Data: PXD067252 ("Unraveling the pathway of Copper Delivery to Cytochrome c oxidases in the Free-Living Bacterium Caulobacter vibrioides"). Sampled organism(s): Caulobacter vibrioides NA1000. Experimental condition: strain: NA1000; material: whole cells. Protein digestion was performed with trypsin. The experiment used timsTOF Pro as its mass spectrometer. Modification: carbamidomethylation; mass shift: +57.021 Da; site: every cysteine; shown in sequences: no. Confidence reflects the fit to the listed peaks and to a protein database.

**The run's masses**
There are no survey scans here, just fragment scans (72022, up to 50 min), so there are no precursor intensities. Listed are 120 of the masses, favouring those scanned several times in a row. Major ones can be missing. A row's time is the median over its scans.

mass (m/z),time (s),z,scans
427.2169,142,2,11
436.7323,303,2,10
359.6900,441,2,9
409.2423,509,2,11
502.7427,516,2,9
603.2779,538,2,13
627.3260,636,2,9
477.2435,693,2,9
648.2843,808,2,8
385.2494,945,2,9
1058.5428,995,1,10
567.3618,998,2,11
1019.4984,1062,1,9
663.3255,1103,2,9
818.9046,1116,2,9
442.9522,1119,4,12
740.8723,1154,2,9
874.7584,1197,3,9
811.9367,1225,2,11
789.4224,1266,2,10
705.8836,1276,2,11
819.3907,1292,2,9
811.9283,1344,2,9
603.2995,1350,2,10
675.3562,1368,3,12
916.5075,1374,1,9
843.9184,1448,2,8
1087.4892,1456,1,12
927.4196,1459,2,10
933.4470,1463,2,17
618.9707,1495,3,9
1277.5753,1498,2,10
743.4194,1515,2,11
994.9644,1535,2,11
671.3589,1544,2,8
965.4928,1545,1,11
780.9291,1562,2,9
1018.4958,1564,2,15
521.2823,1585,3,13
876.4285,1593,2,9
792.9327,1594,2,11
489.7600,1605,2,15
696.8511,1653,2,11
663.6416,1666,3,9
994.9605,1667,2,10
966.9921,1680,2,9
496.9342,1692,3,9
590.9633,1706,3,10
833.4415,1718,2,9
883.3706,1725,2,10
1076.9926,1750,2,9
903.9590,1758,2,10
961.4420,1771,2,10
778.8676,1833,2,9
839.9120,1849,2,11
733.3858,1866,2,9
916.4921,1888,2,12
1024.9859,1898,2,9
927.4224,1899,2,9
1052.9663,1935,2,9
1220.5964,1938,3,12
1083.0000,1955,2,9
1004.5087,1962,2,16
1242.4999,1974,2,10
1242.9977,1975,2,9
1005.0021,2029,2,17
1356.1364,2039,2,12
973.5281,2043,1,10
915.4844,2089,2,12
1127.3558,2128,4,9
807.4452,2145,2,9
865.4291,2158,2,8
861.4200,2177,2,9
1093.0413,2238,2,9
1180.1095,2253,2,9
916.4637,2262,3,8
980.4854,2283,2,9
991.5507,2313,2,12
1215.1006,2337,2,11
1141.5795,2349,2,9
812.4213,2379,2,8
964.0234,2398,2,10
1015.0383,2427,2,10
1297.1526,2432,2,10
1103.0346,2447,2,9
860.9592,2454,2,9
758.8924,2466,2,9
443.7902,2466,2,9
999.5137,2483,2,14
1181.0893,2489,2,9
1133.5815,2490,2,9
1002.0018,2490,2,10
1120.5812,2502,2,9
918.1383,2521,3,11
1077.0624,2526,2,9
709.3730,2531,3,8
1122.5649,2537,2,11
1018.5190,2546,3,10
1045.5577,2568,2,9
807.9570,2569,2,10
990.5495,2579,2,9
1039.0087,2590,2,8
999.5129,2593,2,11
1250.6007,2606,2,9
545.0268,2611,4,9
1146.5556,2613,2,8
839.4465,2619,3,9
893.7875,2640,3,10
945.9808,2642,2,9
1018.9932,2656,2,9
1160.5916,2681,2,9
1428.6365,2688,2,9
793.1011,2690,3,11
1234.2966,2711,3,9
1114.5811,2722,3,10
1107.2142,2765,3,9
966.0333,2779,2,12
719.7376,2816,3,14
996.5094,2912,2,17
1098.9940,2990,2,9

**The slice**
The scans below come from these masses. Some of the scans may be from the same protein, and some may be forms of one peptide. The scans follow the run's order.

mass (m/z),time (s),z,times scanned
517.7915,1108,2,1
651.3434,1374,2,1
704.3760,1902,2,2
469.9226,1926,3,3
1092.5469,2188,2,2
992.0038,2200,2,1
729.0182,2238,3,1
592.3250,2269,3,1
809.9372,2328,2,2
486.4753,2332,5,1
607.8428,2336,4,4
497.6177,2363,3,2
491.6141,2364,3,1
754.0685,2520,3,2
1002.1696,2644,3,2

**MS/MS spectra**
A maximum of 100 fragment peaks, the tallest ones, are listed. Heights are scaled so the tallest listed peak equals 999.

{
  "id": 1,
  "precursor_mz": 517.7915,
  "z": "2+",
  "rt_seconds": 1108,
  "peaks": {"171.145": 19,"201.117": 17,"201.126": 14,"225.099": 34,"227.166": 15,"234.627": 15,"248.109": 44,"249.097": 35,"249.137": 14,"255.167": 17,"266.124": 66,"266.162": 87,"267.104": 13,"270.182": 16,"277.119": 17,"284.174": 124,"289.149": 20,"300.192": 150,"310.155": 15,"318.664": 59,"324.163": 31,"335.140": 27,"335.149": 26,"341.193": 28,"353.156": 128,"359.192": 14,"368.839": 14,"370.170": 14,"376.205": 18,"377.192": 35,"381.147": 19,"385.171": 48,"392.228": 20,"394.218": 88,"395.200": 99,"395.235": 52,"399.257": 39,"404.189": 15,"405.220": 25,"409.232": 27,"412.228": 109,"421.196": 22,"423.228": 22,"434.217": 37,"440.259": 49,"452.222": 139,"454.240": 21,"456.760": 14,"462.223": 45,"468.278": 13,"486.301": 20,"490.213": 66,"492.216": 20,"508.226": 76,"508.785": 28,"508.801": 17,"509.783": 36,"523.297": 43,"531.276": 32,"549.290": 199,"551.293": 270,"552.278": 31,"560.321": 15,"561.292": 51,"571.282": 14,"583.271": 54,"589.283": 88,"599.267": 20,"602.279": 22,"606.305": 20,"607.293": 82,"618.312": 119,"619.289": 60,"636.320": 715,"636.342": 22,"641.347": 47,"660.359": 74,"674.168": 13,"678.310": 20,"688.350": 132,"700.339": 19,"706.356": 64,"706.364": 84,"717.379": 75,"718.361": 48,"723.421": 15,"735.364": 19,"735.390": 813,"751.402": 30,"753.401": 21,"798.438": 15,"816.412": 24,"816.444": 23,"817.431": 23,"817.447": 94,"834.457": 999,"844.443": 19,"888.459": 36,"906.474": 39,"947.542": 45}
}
Putative peptide: no confident match

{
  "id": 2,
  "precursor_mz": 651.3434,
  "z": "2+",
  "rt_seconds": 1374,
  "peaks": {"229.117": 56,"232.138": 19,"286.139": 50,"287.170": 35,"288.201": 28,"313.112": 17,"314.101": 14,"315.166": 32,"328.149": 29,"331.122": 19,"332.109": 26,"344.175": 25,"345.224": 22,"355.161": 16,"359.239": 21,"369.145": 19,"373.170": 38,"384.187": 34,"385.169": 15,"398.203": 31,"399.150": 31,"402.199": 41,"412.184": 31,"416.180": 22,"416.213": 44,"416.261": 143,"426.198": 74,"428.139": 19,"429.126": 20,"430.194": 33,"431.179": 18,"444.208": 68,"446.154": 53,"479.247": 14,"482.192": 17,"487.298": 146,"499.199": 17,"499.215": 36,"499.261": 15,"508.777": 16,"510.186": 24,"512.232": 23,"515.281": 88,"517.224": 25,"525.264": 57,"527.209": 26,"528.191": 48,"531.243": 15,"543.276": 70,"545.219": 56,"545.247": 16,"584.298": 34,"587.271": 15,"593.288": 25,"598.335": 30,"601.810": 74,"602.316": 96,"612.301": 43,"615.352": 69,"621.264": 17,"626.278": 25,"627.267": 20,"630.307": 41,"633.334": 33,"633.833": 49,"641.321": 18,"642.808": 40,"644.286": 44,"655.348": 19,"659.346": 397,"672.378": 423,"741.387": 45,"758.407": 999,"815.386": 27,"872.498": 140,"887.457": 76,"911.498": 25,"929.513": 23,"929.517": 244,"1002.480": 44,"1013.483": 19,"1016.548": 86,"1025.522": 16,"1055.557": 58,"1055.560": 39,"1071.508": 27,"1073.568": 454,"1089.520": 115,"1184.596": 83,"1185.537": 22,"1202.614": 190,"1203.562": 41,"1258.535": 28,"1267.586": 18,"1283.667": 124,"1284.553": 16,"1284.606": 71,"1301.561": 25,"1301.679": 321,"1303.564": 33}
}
Putative peptide: VEGSGLSGQAGAIR
Est. probability: 0.99
Peak annotations:
  288.201 y(2)
  359.239 y(3)
  416.261 y(4)
  487.298 y(5)
  615.352 y(6)
  672.378 y(7)
  872.498 y(9)
  929.517 y(10)
  1016.548 y(11)
  508.777 y(11)^2
  1073.568 y(12)
  1202.614 y(13)
  601.810 y(13)^2
  229.117 b(2)
  286.139 b(3)
  373.170 b(4)
  430.194 b(5)
  543.276 b(6)
  630.307 b(7)
  815.386 b(9)
  598.335 y(6)-17
  655.348 y(7)-17
  911.498 y(10)-18
  1055.560 y(12)-18
  1184.596 y(13)-18
  355.161 b(4)-18
  412.184 b(5)-18
  525.264 b(6)-18
  612.301 b(7)-18
  402.199 a(5)
  515.281 a(6)
  602.316 a(7)
  1301.679 precursor
  315.166 int GSGL
  331.122 int EGSG

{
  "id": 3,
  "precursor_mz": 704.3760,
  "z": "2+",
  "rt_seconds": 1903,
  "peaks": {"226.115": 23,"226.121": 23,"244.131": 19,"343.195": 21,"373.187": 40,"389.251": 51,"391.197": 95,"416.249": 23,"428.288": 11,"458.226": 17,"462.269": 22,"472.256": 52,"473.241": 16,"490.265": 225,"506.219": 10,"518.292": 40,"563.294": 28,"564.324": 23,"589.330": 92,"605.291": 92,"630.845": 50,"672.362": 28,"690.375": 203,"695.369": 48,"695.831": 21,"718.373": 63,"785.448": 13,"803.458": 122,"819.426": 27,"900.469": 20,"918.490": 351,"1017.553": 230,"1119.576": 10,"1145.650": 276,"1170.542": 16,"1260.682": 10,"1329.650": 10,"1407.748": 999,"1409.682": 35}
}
Putative peptide: FDKVDLTAETIR
Est. probability: 0.99
Peak annotations:
  389.251 y(3)
  518.292 y(4)
  589.330 y(5)
  690.375 y(6)
  803.458 y(7)
  918.490 y(8)
  1017.553 y(9)
  1145.650 y(10)
  1260.682 y(11)
  630.845 y(11)^2
  391.197 b(3)
  490.265 b(4)
  605.291 b(5)
  718.373 b(6)
  819.426 b(7)
  672.362 y(6)-18
  785.448 y(7)-18
  900.469 y(8)-18
  564.324 y(10)-18^2
  373.187 b(3)-18
  472.256 b(4)-18
  473.241 b(4)-17
  462.269 a(4)
  695.369 precursor-18^2
  1407.748 precursor
  244.131 int DK
  343.195 int DKV
  458.226 int DKVD

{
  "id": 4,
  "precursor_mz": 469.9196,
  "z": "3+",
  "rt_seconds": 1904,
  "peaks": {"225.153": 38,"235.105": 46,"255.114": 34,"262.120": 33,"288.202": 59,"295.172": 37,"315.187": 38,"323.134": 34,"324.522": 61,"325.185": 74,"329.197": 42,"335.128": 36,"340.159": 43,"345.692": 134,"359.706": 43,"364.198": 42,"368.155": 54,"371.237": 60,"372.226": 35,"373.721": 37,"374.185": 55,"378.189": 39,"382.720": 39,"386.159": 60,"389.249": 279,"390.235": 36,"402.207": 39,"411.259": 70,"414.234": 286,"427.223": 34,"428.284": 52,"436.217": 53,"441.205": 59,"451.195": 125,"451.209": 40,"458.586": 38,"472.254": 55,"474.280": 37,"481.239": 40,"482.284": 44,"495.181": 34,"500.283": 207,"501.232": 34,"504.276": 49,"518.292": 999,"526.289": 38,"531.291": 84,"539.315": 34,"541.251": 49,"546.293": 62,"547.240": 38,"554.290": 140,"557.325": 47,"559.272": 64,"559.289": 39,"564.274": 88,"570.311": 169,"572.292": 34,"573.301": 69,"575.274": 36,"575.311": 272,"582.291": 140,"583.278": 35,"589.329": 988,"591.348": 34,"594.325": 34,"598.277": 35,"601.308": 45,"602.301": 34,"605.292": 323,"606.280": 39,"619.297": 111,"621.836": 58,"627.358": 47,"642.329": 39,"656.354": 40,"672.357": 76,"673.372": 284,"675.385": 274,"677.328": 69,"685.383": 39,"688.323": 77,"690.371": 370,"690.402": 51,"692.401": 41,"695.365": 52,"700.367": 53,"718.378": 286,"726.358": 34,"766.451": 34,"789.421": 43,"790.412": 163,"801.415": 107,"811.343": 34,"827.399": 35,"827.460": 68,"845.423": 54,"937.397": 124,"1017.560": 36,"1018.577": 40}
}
Same neutral mass as scan 3, in a different charge state and at about the same time. Shared peaks include scan 3's b(5), b(6), y(3), y(4), y(5), y(6) and y(9).
Putative peptide: FDKVDLTAETIR
Est. probability: 0.99
Peak annotations:
  288.202 y(2)
  389.249 y(3)
  518.292 y(4)
  589.329 y(5)
  295.172 y(5)^2
  690.371 y(6)
  345.692 y(6)^2
  1017.560 y(9)
  605.292 b(5)
  718.378 b(6)
  371.237 y(3)-18
  372.226 y(3)-17
  500.283 y(4)-18
  672.357 y(6)-18
  621.836 y(11)-18^2
  472.254 b(4)-18
  700.367 b(6)-18
  801.415 b(7)-18
  235.105 a(2)

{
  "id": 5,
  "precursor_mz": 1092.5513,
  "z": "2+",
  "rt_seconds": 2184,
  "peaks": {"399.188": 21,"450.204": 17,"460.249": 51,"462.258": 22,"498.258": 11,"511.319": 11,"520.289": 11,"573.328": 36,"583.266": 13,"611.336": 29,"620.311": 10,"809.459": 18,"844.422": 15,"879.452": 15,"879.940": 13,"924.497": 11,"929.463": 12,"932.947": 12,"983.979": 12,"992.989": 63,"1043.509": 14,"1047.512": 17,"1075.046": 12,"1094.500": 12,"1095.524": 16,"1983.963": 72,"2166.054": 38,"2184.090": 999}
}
Putative peptide: VTPEAIGDYVAGSN(deam)HVLPTSR
Est. probability: 0.85
Also possible: none of these [0.15]
Peak annotations:
  460.249 y(4)
  573.328 y(5)
  809.459 y(7)
  924.497 y(8)
  879.452 y(17)^2
  1983.963 y(19)
  498.258 b(5)
  611.336 b(6)
  983.979 y(19)-17^2
  2184.090 precursor

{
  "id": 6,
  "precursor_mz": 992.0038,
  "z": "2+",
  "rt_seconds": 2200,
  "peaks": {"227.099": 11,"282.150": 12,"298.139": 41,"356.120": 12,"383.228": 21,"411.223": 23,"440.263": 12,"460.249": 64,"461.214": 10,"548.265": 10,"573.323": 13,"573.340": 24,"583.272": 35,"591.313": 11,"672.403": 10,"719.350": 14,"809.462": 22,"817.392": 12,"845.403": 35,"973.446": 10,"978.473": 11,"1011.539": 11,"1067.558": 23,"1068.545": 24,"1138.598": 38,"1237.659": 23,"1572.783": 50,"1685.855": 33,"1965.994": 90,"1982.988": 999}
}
Against scan 5, this peptide measures about 201.10 Da lighter. Shared peaks include scan 5's y(4), y(5) and y(7).
Putative peptide: PEAIGDYVAGSNHVLPTSR
Est. probability: 0.99
Peak annotations:
  460.249 y(4)
  573.340 y(5)
  672.403 y(6)
  809.462 y(7)
  1067.558 y(10)
  1138.598 y(11)
  1237.659 y(12)
  1572.783 y(15)
  1685.855 y(16)
  227.099 b(2)
  298.139 b(3)
  411.223 b(4)
  583.272 b(6)
  845.403 b(8)
  383.228 a(4)
  1982.988 precursor

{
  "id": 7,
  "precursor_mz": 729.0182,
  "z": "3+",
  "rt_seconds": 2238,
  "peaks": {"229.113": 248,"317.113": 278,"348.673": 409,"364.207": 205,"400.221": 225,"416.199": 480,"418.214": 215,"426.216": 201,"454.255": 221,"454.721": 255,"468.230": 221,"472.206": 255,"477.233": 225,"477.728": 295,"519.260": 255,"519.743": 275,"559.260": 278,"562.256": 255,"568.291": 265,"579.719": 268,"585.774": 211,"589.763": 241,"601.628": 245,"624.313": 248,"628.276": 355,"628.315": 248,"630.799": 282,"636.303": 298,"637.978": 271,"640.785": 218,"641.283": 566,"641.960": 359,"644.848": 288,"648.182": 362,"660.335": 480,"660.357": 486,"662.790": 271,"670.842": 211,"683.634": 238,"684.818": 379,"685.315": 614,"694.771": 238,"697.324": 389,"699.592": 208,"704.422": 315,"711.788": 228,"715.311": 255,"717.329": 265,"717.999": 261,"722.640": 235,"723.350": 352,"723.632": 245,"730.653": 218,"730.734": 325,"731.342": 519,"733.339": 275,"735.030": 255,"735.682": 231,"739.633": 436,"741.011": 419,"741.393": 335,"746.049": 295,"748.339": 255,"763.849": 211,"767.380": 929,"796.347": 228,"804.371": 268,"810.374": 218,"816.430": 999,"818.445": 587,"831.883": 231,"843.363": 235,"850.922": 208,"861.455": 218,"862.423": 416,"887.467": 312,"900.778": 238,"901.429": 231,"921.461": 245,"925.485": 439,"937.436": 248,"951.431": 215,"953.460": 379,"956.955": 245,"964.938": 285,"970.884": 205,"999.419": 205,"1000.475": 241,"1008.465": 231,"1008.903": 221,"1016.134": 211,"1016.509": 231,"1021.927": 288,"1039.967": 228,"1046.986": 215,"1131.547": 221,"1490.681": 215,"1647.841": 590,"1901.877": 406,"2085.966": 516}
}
Putative peptide: QRPADQAWTDEAGVELGWR
Est. probability: 0.99
Peak annotations:
  418.214 y(3)
  660.357 y(5)
  816.430 y(7)
  887.467 y(8)
  1016.509 y(9)
  1131.547 y(10)
  568.291 b(5)
  348.673 b(6)^2
  767.380 b(7)
  953.460 b(8)
  477.233 b(8)^2
  685.315 b(12)^2
  741.393 y(6)-18
  364.207 b(3)-18
  468.230 b(8)-18^2
  640.785 b(11)-18^2
  641.283 b(11)-17^2
  723.350 precursor-17^3

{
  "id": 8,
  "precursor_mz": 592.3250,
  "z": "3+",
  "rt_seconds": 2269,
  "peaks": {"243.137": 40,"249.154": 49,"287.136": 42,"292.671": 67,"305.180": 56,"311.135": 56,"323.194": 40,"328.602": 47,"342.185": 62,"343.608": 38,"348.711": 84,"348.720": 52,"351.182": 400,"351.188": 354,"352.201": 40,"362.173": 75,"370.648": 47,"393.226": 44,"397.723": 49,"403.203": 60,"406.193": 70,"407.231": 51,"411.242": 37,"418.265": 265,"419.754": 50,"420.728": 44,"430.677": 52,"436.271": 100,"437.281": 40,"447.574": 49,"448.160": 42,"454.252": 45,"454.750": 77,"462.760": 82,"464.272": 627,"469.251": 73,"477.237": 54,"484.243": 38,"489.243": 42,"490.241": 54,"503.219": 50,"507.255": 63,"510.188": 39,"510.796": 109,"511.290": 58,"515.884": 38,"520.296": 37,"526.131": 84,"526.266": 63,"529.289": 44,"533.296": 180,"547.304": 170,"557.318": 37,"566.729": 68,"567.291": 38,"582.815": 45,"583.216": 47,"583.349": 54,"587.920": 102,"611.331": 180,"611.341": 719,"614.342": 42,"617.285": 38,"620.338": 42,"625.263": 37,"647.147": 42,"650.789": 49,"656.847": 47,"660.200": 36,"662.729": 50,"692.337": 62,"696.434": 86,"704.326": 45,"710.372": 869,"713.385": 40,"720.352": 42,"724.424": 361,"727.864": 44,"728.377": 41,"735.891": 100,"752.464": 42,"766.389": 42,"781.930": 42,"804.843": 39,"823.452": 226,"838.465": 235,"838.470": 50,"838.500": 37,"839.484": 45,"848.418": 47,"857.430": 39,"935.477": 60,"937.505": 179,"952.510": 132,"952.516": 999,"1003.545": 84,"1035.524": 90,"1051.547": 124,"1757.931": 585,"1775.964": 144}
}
Putative peptide: RGHIFLNNIYELTGK
Est. probability: 0.99
Peak annotations:
  305.180 y(3)
  418.265 y(4)
  547.304 y(5)
  710.372 y(6)
  823.452 y(7)
  937.505 y(8)
  469.251 y(8)^2
  1051.547 y(9)
  526.266 y(9)^2
  582.815 y(10)^2
  351.188 b(3)
  464.272 b(4)
  611.341 b(5)
  724.424 b(6)
  838.470 b(7)
  952.510 b(8)
  533.296 b(9)^2
  735.891 b(12)^2
  529.289 y(5)-18
  935.477 b(8)-17
  323.194 a(3)
  583.349 a(5)
  406.193 int IYE
  489.243 int FLNN

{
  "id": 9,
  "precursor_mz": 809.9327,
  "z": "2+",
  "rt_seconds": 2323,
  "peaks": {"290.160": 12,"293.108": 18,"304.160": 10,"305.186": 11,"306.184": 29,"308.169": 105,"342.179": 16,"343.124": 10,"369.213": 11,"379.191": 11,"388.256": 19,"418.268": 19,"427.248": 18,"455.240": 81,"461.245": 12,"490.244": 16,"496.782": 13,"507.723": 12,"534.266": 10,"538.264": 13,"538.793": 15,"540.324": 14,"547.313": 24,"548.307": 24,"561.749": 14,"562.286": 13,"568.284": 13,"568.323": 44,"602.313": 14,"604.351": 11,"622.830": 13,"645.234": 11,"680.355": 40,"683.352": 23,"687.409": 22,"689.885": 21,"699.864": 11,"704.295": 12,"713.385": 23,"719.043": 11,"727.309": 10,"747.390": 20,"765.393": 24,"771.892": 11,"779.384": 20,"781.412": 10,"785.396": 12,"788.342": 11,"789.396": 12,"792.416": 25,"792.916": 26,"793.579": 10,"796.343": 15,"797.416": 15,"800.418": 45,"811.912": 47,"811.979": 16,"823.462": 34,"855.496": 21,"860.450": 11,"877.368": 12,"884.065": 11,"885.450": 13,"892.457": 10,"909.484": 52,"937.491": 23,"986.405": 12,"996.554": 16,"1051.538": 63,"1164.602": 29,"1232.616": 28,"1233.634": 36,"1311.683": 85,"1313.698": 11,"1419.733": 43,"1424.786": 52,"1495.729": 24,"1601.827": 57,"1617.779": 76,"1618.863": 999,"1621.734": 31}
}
Relative to scan 8, this peptide measures about 156.10 Da lighter. Shared peaks include scan 8's y(3), y(4), y(5), y(7), y(8) and y(9). Shifted by that mass: that scan's b(4) to 308.169 (b(3) here), b(5) to 455.240 (b(4) here), b(6) to 568.323 (b(5) here).
Putative peptide: GHIFLNNIYELTGK
Est. probability: 0.99
Peak annotations:
  305.186 y(3)
  418.268 y(4)
  547.313 y(5)
  823.462 y(7)
  937.491 y(8)
  1051.538 y(9)
  1311.683 y(11)
  1424.786 y(12)
  781.412 y(13)^2
  308.169 b(3)
  455.240 b(4)
  568.323 b(5)
  909.484 b(8)
  290.160 b(3)-18
  779.384 b(7)-17
  892.457 b(8)-17
  699.864 b(12)-17^2
  427.248 a(4)
  540.324 a(5)
  1618.863 precursor
  342.179 int LNN

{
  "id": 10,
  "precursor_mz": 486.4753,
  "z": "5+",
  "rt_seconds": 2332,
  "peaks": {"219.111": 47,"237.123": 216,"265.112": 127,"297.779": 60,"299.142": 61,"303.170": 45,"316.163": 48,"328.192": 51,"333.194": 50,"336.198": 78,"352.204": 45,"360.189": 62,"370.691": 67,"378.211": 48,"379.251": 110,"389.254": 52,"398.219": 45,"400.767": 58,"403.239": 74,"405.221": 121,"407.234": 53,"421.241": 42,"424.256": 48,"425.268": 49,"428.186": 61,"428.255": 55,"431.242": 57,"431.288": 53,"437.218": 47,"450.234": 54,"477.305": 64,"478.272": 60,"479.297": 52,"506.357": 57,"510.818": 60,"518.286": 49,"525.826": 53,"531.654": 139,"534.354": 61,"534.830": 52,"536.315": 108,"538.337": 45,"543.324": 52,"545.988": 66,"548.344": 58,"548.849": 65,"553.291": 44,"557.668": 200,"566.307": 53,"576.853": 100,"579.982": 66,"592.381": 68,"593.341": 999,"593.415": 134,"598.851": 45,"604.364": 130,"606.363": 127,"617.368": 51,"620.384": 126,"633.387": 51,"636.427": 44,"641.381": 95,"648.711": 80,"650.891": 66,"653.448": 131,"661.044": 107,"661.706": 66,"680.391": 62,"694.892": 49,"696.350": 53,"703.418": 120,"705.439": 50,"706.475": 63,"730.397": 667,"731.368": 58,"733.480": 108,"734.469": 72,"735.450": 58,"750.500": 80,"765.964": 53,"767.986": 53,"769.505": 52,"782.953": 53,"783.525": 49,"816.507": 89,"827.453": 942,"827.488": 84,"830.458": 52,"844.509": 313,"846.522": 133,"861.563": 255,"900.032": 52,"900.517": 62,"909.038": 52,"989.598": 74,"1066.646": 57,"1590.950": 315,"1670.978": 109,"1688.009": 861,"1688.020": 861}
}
Putative peptide: ALTYYEPGLRPVLKPHGFLTR
Est. probability: 0.90
Peak annotations:
  389.254 y(3)
  536.315 y(4)
  593.341 y(5)
  730.397 y(6)
  827.453 y(7)
  478.272 y(8)^2
  1590.950 y(14)
  1688.009 y(15)
  844.509 y(15)^2
  909.038 y(16)^2
  606.363 y(16)^3
  405.221 y(7)-18^2
  1670.978 y(15)-17
  900.032 y(16)-18^2
  900.517 y(16)-17^2
  620.384 int PGLRPV

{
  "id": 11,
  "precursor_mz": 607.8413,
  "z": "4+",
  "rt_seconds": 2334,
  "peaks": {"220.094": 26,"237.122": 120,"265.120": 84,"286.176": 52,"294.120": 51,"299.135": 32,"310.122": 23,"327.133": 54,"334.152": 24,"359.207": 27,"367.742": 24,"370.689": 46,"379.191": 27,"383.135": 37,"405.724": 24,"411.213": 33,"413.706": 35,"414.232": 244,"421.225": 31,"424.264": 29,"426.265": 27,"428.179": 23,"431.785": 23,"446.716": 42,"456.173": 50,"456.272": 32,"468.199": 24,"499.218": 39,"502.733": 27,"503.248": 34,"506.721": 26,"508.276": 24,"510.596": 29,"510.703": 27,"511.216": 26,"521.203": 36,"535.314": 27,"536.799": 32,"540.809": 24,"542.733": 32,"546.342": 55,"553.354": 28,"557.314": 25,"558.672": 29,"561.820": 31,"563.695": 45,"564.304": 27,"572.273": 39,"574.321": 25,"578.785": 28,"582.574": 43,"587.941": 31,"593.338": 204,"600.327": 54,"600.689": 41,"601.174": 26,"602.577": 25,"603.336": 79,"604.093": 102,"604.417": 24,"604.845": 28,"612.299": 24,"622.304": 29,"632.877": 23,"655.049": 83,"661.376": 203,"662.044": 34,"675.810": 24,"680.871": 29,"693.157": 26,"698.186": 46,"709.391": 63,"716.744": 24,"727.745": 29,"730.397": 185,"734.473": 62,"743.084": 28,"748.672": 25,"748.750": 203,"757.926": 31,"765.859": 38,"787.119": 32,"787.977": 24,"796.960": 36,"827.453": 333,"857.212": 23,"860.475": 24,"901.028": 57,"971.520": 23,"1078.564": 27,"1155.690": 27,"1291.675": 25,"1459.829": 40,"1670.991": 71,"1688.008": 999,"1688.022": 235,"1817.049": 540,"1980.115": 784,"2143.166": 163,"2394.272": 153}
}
The same neutral mass as scan 10, at another charge and at about the same time. Shared peaks include scan 10's y(5), y(6), y(7) and y(15).
Putative peptide: ALTYYEPGLRPVLKPHGFLTR
Est. probability: 0.99
Peak annotations:
  593.338 y(5)
  730.397 y(6)
  827.453 y(7)
  414.232 y(7)^2
  632.877 y(11)^2
  1688.008 y(15)
  1817.049 y(16)
  1980.115 y(17)
  2143.166 y(18)
  748.750 y(19)^3
  286.176 b(3)
  612.299 b(5)
  680.871 b(12)^2
  1670.991 y(15)-17
  603.336 precursor-18^4
  237.122 int TY-28
  265.120 int TY
  327.133 int YY
  424.264 int PGLR
  428.179 int TYY
  456.173 int YYE

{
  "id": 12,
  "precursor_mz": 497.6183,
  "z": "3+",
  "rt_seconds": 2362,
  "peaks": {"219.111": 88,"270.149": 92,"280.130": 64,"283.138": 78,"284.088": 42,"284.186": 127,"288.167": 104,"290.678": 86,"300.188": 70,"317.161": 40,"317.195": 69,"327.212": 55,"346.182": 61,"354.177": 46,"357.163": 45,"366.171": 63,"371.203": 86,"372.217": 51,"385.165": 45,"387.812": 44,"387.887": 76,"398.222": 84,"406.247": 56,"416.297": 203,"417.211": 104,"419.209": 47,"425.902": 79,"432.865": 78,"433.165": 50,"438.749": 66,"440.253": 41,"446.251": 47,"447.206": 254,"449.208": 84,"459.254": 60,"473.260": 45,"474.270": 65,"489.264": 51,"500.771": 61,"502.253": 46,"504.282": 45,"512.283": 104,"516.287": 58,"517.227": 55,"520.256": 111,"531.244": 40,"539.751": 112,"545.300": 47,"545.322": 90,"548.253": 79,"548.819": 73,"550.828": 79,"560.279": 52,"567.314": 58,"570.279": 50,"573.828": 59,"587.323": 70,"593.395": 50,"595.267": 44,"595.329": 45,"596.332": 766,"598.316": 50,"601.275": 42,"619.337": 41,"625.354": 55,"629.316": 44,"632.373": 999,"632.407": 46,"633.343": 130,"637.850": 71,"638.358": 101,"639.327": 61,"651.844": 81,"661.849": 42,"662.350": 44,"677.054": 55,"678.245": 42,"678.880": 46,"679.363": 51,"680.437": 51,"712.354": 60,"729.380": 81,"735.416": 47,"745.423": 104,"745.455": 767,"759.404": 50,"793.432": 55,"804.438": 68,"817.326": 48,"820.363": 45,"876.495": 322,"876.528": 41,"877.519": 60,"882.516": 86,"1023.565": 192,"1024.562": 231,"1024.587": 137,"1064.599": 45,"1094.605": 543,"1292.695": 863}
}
Putative peptide: VVTPAFMISELKR
Est. probability: 0.99
Peak annotations:
  416.297 y(3)
  632.373 y(5)
  745.455 y(6)
  876.495 y(7)
  438.749 y(7)^2
  1023.565 y(8)
  512.283 y(8)^2
  1094.605 y(9)
  596.332 y(10)^2
  1292.695 y(11)
  300.188 b(3)
  587.323 y(10)-18^2
  637.850 y(11)-18^2
  219.111 int AF
  417.211 int TPAF
  447.206 int PAFM
  638.358 y(11)-18^2 isotope
  1024.562 y(8) isotope

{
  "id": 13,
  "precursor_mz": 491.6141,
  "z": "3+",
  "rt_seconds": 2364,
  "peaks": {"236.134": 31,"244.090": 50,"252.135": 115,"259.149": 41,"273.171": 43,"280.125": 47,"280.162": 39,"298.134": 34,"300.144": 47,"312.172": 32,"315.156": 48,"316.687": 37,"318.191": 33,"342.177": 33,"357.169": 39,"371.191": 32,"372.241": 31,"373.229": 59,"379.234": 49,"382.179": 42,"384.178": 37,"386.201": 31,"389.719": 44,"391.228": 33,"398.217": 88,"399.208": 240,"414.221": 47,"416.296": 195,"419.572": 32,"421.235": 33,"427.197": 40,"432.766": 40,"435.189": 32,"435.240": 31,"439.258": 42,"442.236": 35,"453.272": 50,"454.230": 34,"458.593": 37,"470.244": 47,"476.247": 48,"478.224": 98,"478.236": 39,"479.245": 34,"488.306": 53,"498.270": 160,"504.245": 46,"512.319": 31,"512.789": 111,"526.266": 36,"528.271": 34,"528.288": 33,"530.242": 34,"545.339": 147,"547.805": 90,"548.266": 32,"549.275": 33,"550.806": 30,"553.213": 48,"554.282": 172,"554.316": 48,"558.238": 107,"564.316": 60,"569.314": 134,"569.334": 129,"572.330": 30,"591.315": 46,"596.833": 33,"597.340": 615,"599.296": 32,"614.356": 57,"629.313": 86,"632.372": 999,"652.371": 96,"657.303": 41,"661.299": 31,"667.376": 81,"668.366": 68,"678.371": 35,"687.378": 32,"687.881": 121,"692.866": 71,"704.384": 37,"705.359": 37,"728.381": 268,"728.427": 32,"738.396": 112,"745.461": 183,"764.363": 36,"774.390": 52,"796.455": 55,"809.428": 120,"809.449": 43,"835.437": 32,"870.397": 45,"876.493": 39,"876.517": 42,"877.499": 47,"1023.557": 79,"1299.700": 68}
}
Relative to scan 12, the neutral mass is about 18.01 Da lighter. Shared peaks include that scan's y(3), y(5), y(6), y(7) and y(8).
Putative peptide: VVT(-h2o)PAFMISELKR
Est. probability: 0.85
Also possible: none of these [0.15]
Peak annotations:
  416.296 y(3)
  545.339 y(4)
  273.171 y(4)^2
  632.372 y(5)
  316.687 y(5)^2
  745.461 y(6)
  373.229 y(6)^2
  876.493 y(7)
  1023.557 y(8)
  547.805 y(9)^2
  687.378 y(12)^2
  458.593 y(12)^3
  379.234 b(4)
  597.340 b(6)
  728.381 b(7)
  614.356 y(5)-18
  728.427 y(6)-17
  678.371 y(12)-18^2
  252.135 int T(-h2o)PA

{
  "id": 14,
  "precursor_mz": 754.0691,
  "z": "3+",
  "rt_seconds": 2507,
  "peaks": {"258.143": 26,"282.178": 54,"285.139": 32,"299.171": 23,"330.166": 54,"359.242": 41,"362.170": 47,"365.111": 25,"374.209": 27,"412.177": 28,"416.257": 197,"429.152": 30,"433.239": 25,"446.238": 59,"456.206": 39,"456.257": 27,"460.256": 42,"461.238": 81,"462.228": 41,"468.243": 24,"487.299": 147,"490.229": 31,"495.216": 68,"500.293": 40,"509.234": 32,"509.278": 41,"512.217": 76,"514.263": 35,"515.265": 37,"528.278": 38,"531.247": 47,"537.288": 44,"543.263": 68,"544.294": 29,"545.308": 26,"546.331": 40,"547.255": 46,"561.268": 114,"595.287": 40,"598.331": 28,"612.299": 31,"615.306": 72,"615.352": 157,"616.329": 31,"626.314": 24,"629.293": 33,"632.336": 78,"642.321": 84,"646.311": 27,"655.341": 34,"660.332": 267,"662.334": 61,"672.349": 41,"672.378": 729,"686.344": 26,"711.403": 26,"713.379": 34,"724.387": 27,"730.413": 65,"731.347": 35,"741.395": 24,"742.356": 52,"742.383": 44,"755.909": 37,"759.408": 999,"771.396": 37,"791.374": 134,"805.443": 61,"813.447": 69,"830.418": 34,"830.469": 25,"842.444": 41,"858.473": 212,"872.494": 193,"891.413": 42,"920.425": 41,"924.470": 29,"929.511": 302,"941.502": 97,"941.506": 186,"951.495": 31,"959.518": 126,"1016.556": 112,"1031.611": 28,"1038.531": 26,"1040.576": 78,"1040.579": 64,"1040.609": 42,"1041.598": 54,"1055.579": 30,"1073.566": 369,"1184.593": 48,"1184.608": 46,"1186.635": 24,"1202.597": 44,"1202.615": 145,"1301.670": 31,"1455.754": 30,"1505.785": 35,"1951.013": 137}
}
Against scan 2, the neutral mass is about 958.51 Da heavier. Shared peaks include that scan's y(5), y(6), y(7), y(9), y(10), y(11), y(12) and y(13).
Putative peptide: LGQFDVVVTVEGSGLSGQAGAIR
Est. probability: 0.99
Peak annotations:
  359.242 y(3)
  416.257 y(4)
  487.299 y(5)
  615.352 y(6)
  672.378 y(7)
  872.494 y(9)
  929.511 y(10)
  1016.556 y(11)
  1073.566 y(12)
  537.288 y(12)^2
  1202.615 y(13)
  1301.670 y(14)
  299.171 b(3)
  446.238 b(4)
  561.268 b(5)
  660.332 b(6)
  759.408 b(7)
  858.473 b(8)
  959.518 b(9)
  598.331 y(6)-17
  655.341 y(7)-17
  456.257 y(10)-18^2
  1055.579 y(12)-18
  528.278 y(12)-18^2
  1184.608 y(13)-18
  543.263 b(5)-18
  642.321 b(6)-18
  741.395 b(7)-18
  742.383 b(7)-17
  941.506 b(9)-18
  1040.579 b(10)-18
  632.336 a(6)
  258.143 int SGL
  330.166 int TVE
  362.170 int FDV
  461.238 int FDVV
  490.229 int QFDV

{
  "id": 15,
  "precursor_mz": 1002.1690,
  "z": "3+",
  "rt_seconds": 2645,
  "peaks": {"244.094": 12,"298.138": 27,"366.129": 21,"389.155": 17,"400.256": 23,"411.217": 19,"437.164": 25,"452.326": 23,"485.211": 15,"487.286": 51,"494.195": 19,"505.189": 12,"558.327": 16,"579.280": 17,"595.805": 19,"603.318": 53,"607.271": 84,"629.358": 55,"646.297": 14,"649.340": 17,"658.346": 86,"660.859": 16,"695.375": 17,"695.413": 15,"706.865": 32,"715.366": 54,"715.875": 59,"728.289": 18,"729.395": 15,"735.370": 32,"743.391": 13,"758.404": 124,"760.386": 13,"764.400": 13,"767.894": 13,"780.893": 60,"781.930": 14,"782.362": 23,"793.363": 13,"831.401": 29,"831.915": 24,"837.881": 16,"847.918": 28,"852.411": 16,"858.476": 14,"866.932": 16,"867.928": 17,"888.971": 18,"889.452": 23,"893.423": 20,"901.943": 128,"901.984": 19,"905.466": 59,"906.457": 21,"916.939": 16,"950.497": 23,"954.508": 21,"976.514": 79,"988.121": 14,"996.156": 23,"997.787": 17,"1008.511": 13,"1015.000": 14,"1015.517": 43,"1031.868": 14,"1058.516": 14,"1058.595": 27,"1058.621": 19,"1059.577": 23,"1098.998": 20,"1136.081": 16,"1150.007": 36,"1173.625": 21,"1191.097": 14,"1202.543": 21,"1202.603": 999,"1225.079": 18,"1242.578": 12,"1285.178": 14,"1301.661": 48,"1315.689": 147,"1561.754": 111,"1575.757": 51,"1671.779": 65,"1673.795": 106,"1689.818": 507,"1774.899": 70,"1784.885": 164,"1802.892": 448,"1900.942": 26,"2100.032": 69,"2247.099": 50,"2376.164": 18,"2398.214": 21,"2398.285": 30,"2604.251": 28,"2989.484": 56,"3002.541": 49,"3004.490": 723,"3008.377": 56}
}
Putative peptide: SYDAGIKPLLDQQMELPEAFEAASGPVK
Est. probability: 0.99
Peak annotations:
  400.256 y(4)
  487.286 y(5)
  558.327 y(6)
  629.358 y(7)
  758.404 y(8)
  905.466 y(9)
  976.514 y(10)
  1202.603 y(12)
  1315.689 y(13)
  658.346 y(13)^2
  1575.757 y(15)
  852.411 y(16)^2
  2398.214 y(22)
  366.129 b(3)
  437.164 b(4)
  494.195 b(5)
  607.271 b(6)
  735.370 b(7)
  1058.595 b(10)
  1173.625 b(11)
  1301.661 b(12)
  715.366 b(13)^2
  780.893 b(14)^2
  1689.818 b(15)
  1802.892 b(16)
  901.943 b(16)^2
  950.497 b(17)^2
  1015.000 b(18)^2
  2100.032 b(19)
  2247.099 b(20)
  2376.164 b(21)
  649.340 y(13)-18^2
  1191.097 y(22)-17^2
  706.865 b(13)-17^2
  1671.779 b(15)-18
  1784.885 b(16)-18
  893.423 b(16)-17^2
  579.280 a(6)
  1774.899 a(16)
  996.156 precursor-18^3
  3004.490 precursor
  244.094 int DQ
  298.138 int PEA
  452.326 int IKPL
  695.375 int PLLDQQ

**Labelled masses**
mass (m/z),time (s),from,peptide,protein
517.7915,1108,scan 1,not assigned,-
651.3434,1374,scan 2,VEGSGLSGQAGAIR,rpsI
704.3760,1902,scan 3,FDKVDLTAETIR,hisD
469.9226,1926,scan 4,FDKVDLTAETIR,hisD
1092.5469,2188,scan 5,VTPEAIGDYVAGSN(deam)HVLPTSR,hisD
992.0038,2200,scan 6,PEAIGDYVAGSNHVLPTSR,hisD
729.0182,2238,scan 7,QRPADQAWTDEAGVELGWR,hisD
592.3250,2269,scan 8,RGHIFLNNIYELTGK,Protein tyrosine phosphatase (A0A0H3CC46)
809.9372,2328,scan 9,GHIFLNNIYELTGK,Protein tyrosine phosphatase (A0A0H3CC46)
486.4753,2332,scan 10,ALTYYEPGLRPVLKPHGFLTR,rpsI
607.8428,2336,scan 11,ALTYYEPGLRPVLKPHGFLTR,rpsI
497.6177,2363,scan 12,VVTPAFMISELKR,fliP
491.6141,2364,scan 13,VVT(-h2o)PAFMISELKR,fliP
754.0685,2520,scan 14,LGQFDVVVTVEGSGLSGQAGAIR,rpsI
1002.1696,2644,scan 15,SYDAGIKPLLDQQMELPEAFEAASGPVK,fliP

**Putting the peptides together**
- Scans 2, 10, 11 and 14: 3 peptides of Small ribosomal subunit protein uS9 (rpsI, B8H554). These scans cover residues 85-107 and 113-133 of its 157 residues.
- Scans 3, 4, 5, 6 and 7: 4 peptides of Histidinol dehydrogenase (hisD, Q9A5V1). These scans cover residues 55-66, 101-119 and 350-370 of its 428 residues.
- Scans 8 and 9: 2 peptides of Protein tyrosine phosphatase (CCNA_03050, A0A0H3CC46). These scans cover residues 187-201 of its 257 residues.
- Scans 12, 13 and 15: 2 peptides of Flagellar biosynthetic protein FliP (fliP, Q45980). These scans cover residues 125-152 and 186-198 of its 266 residues.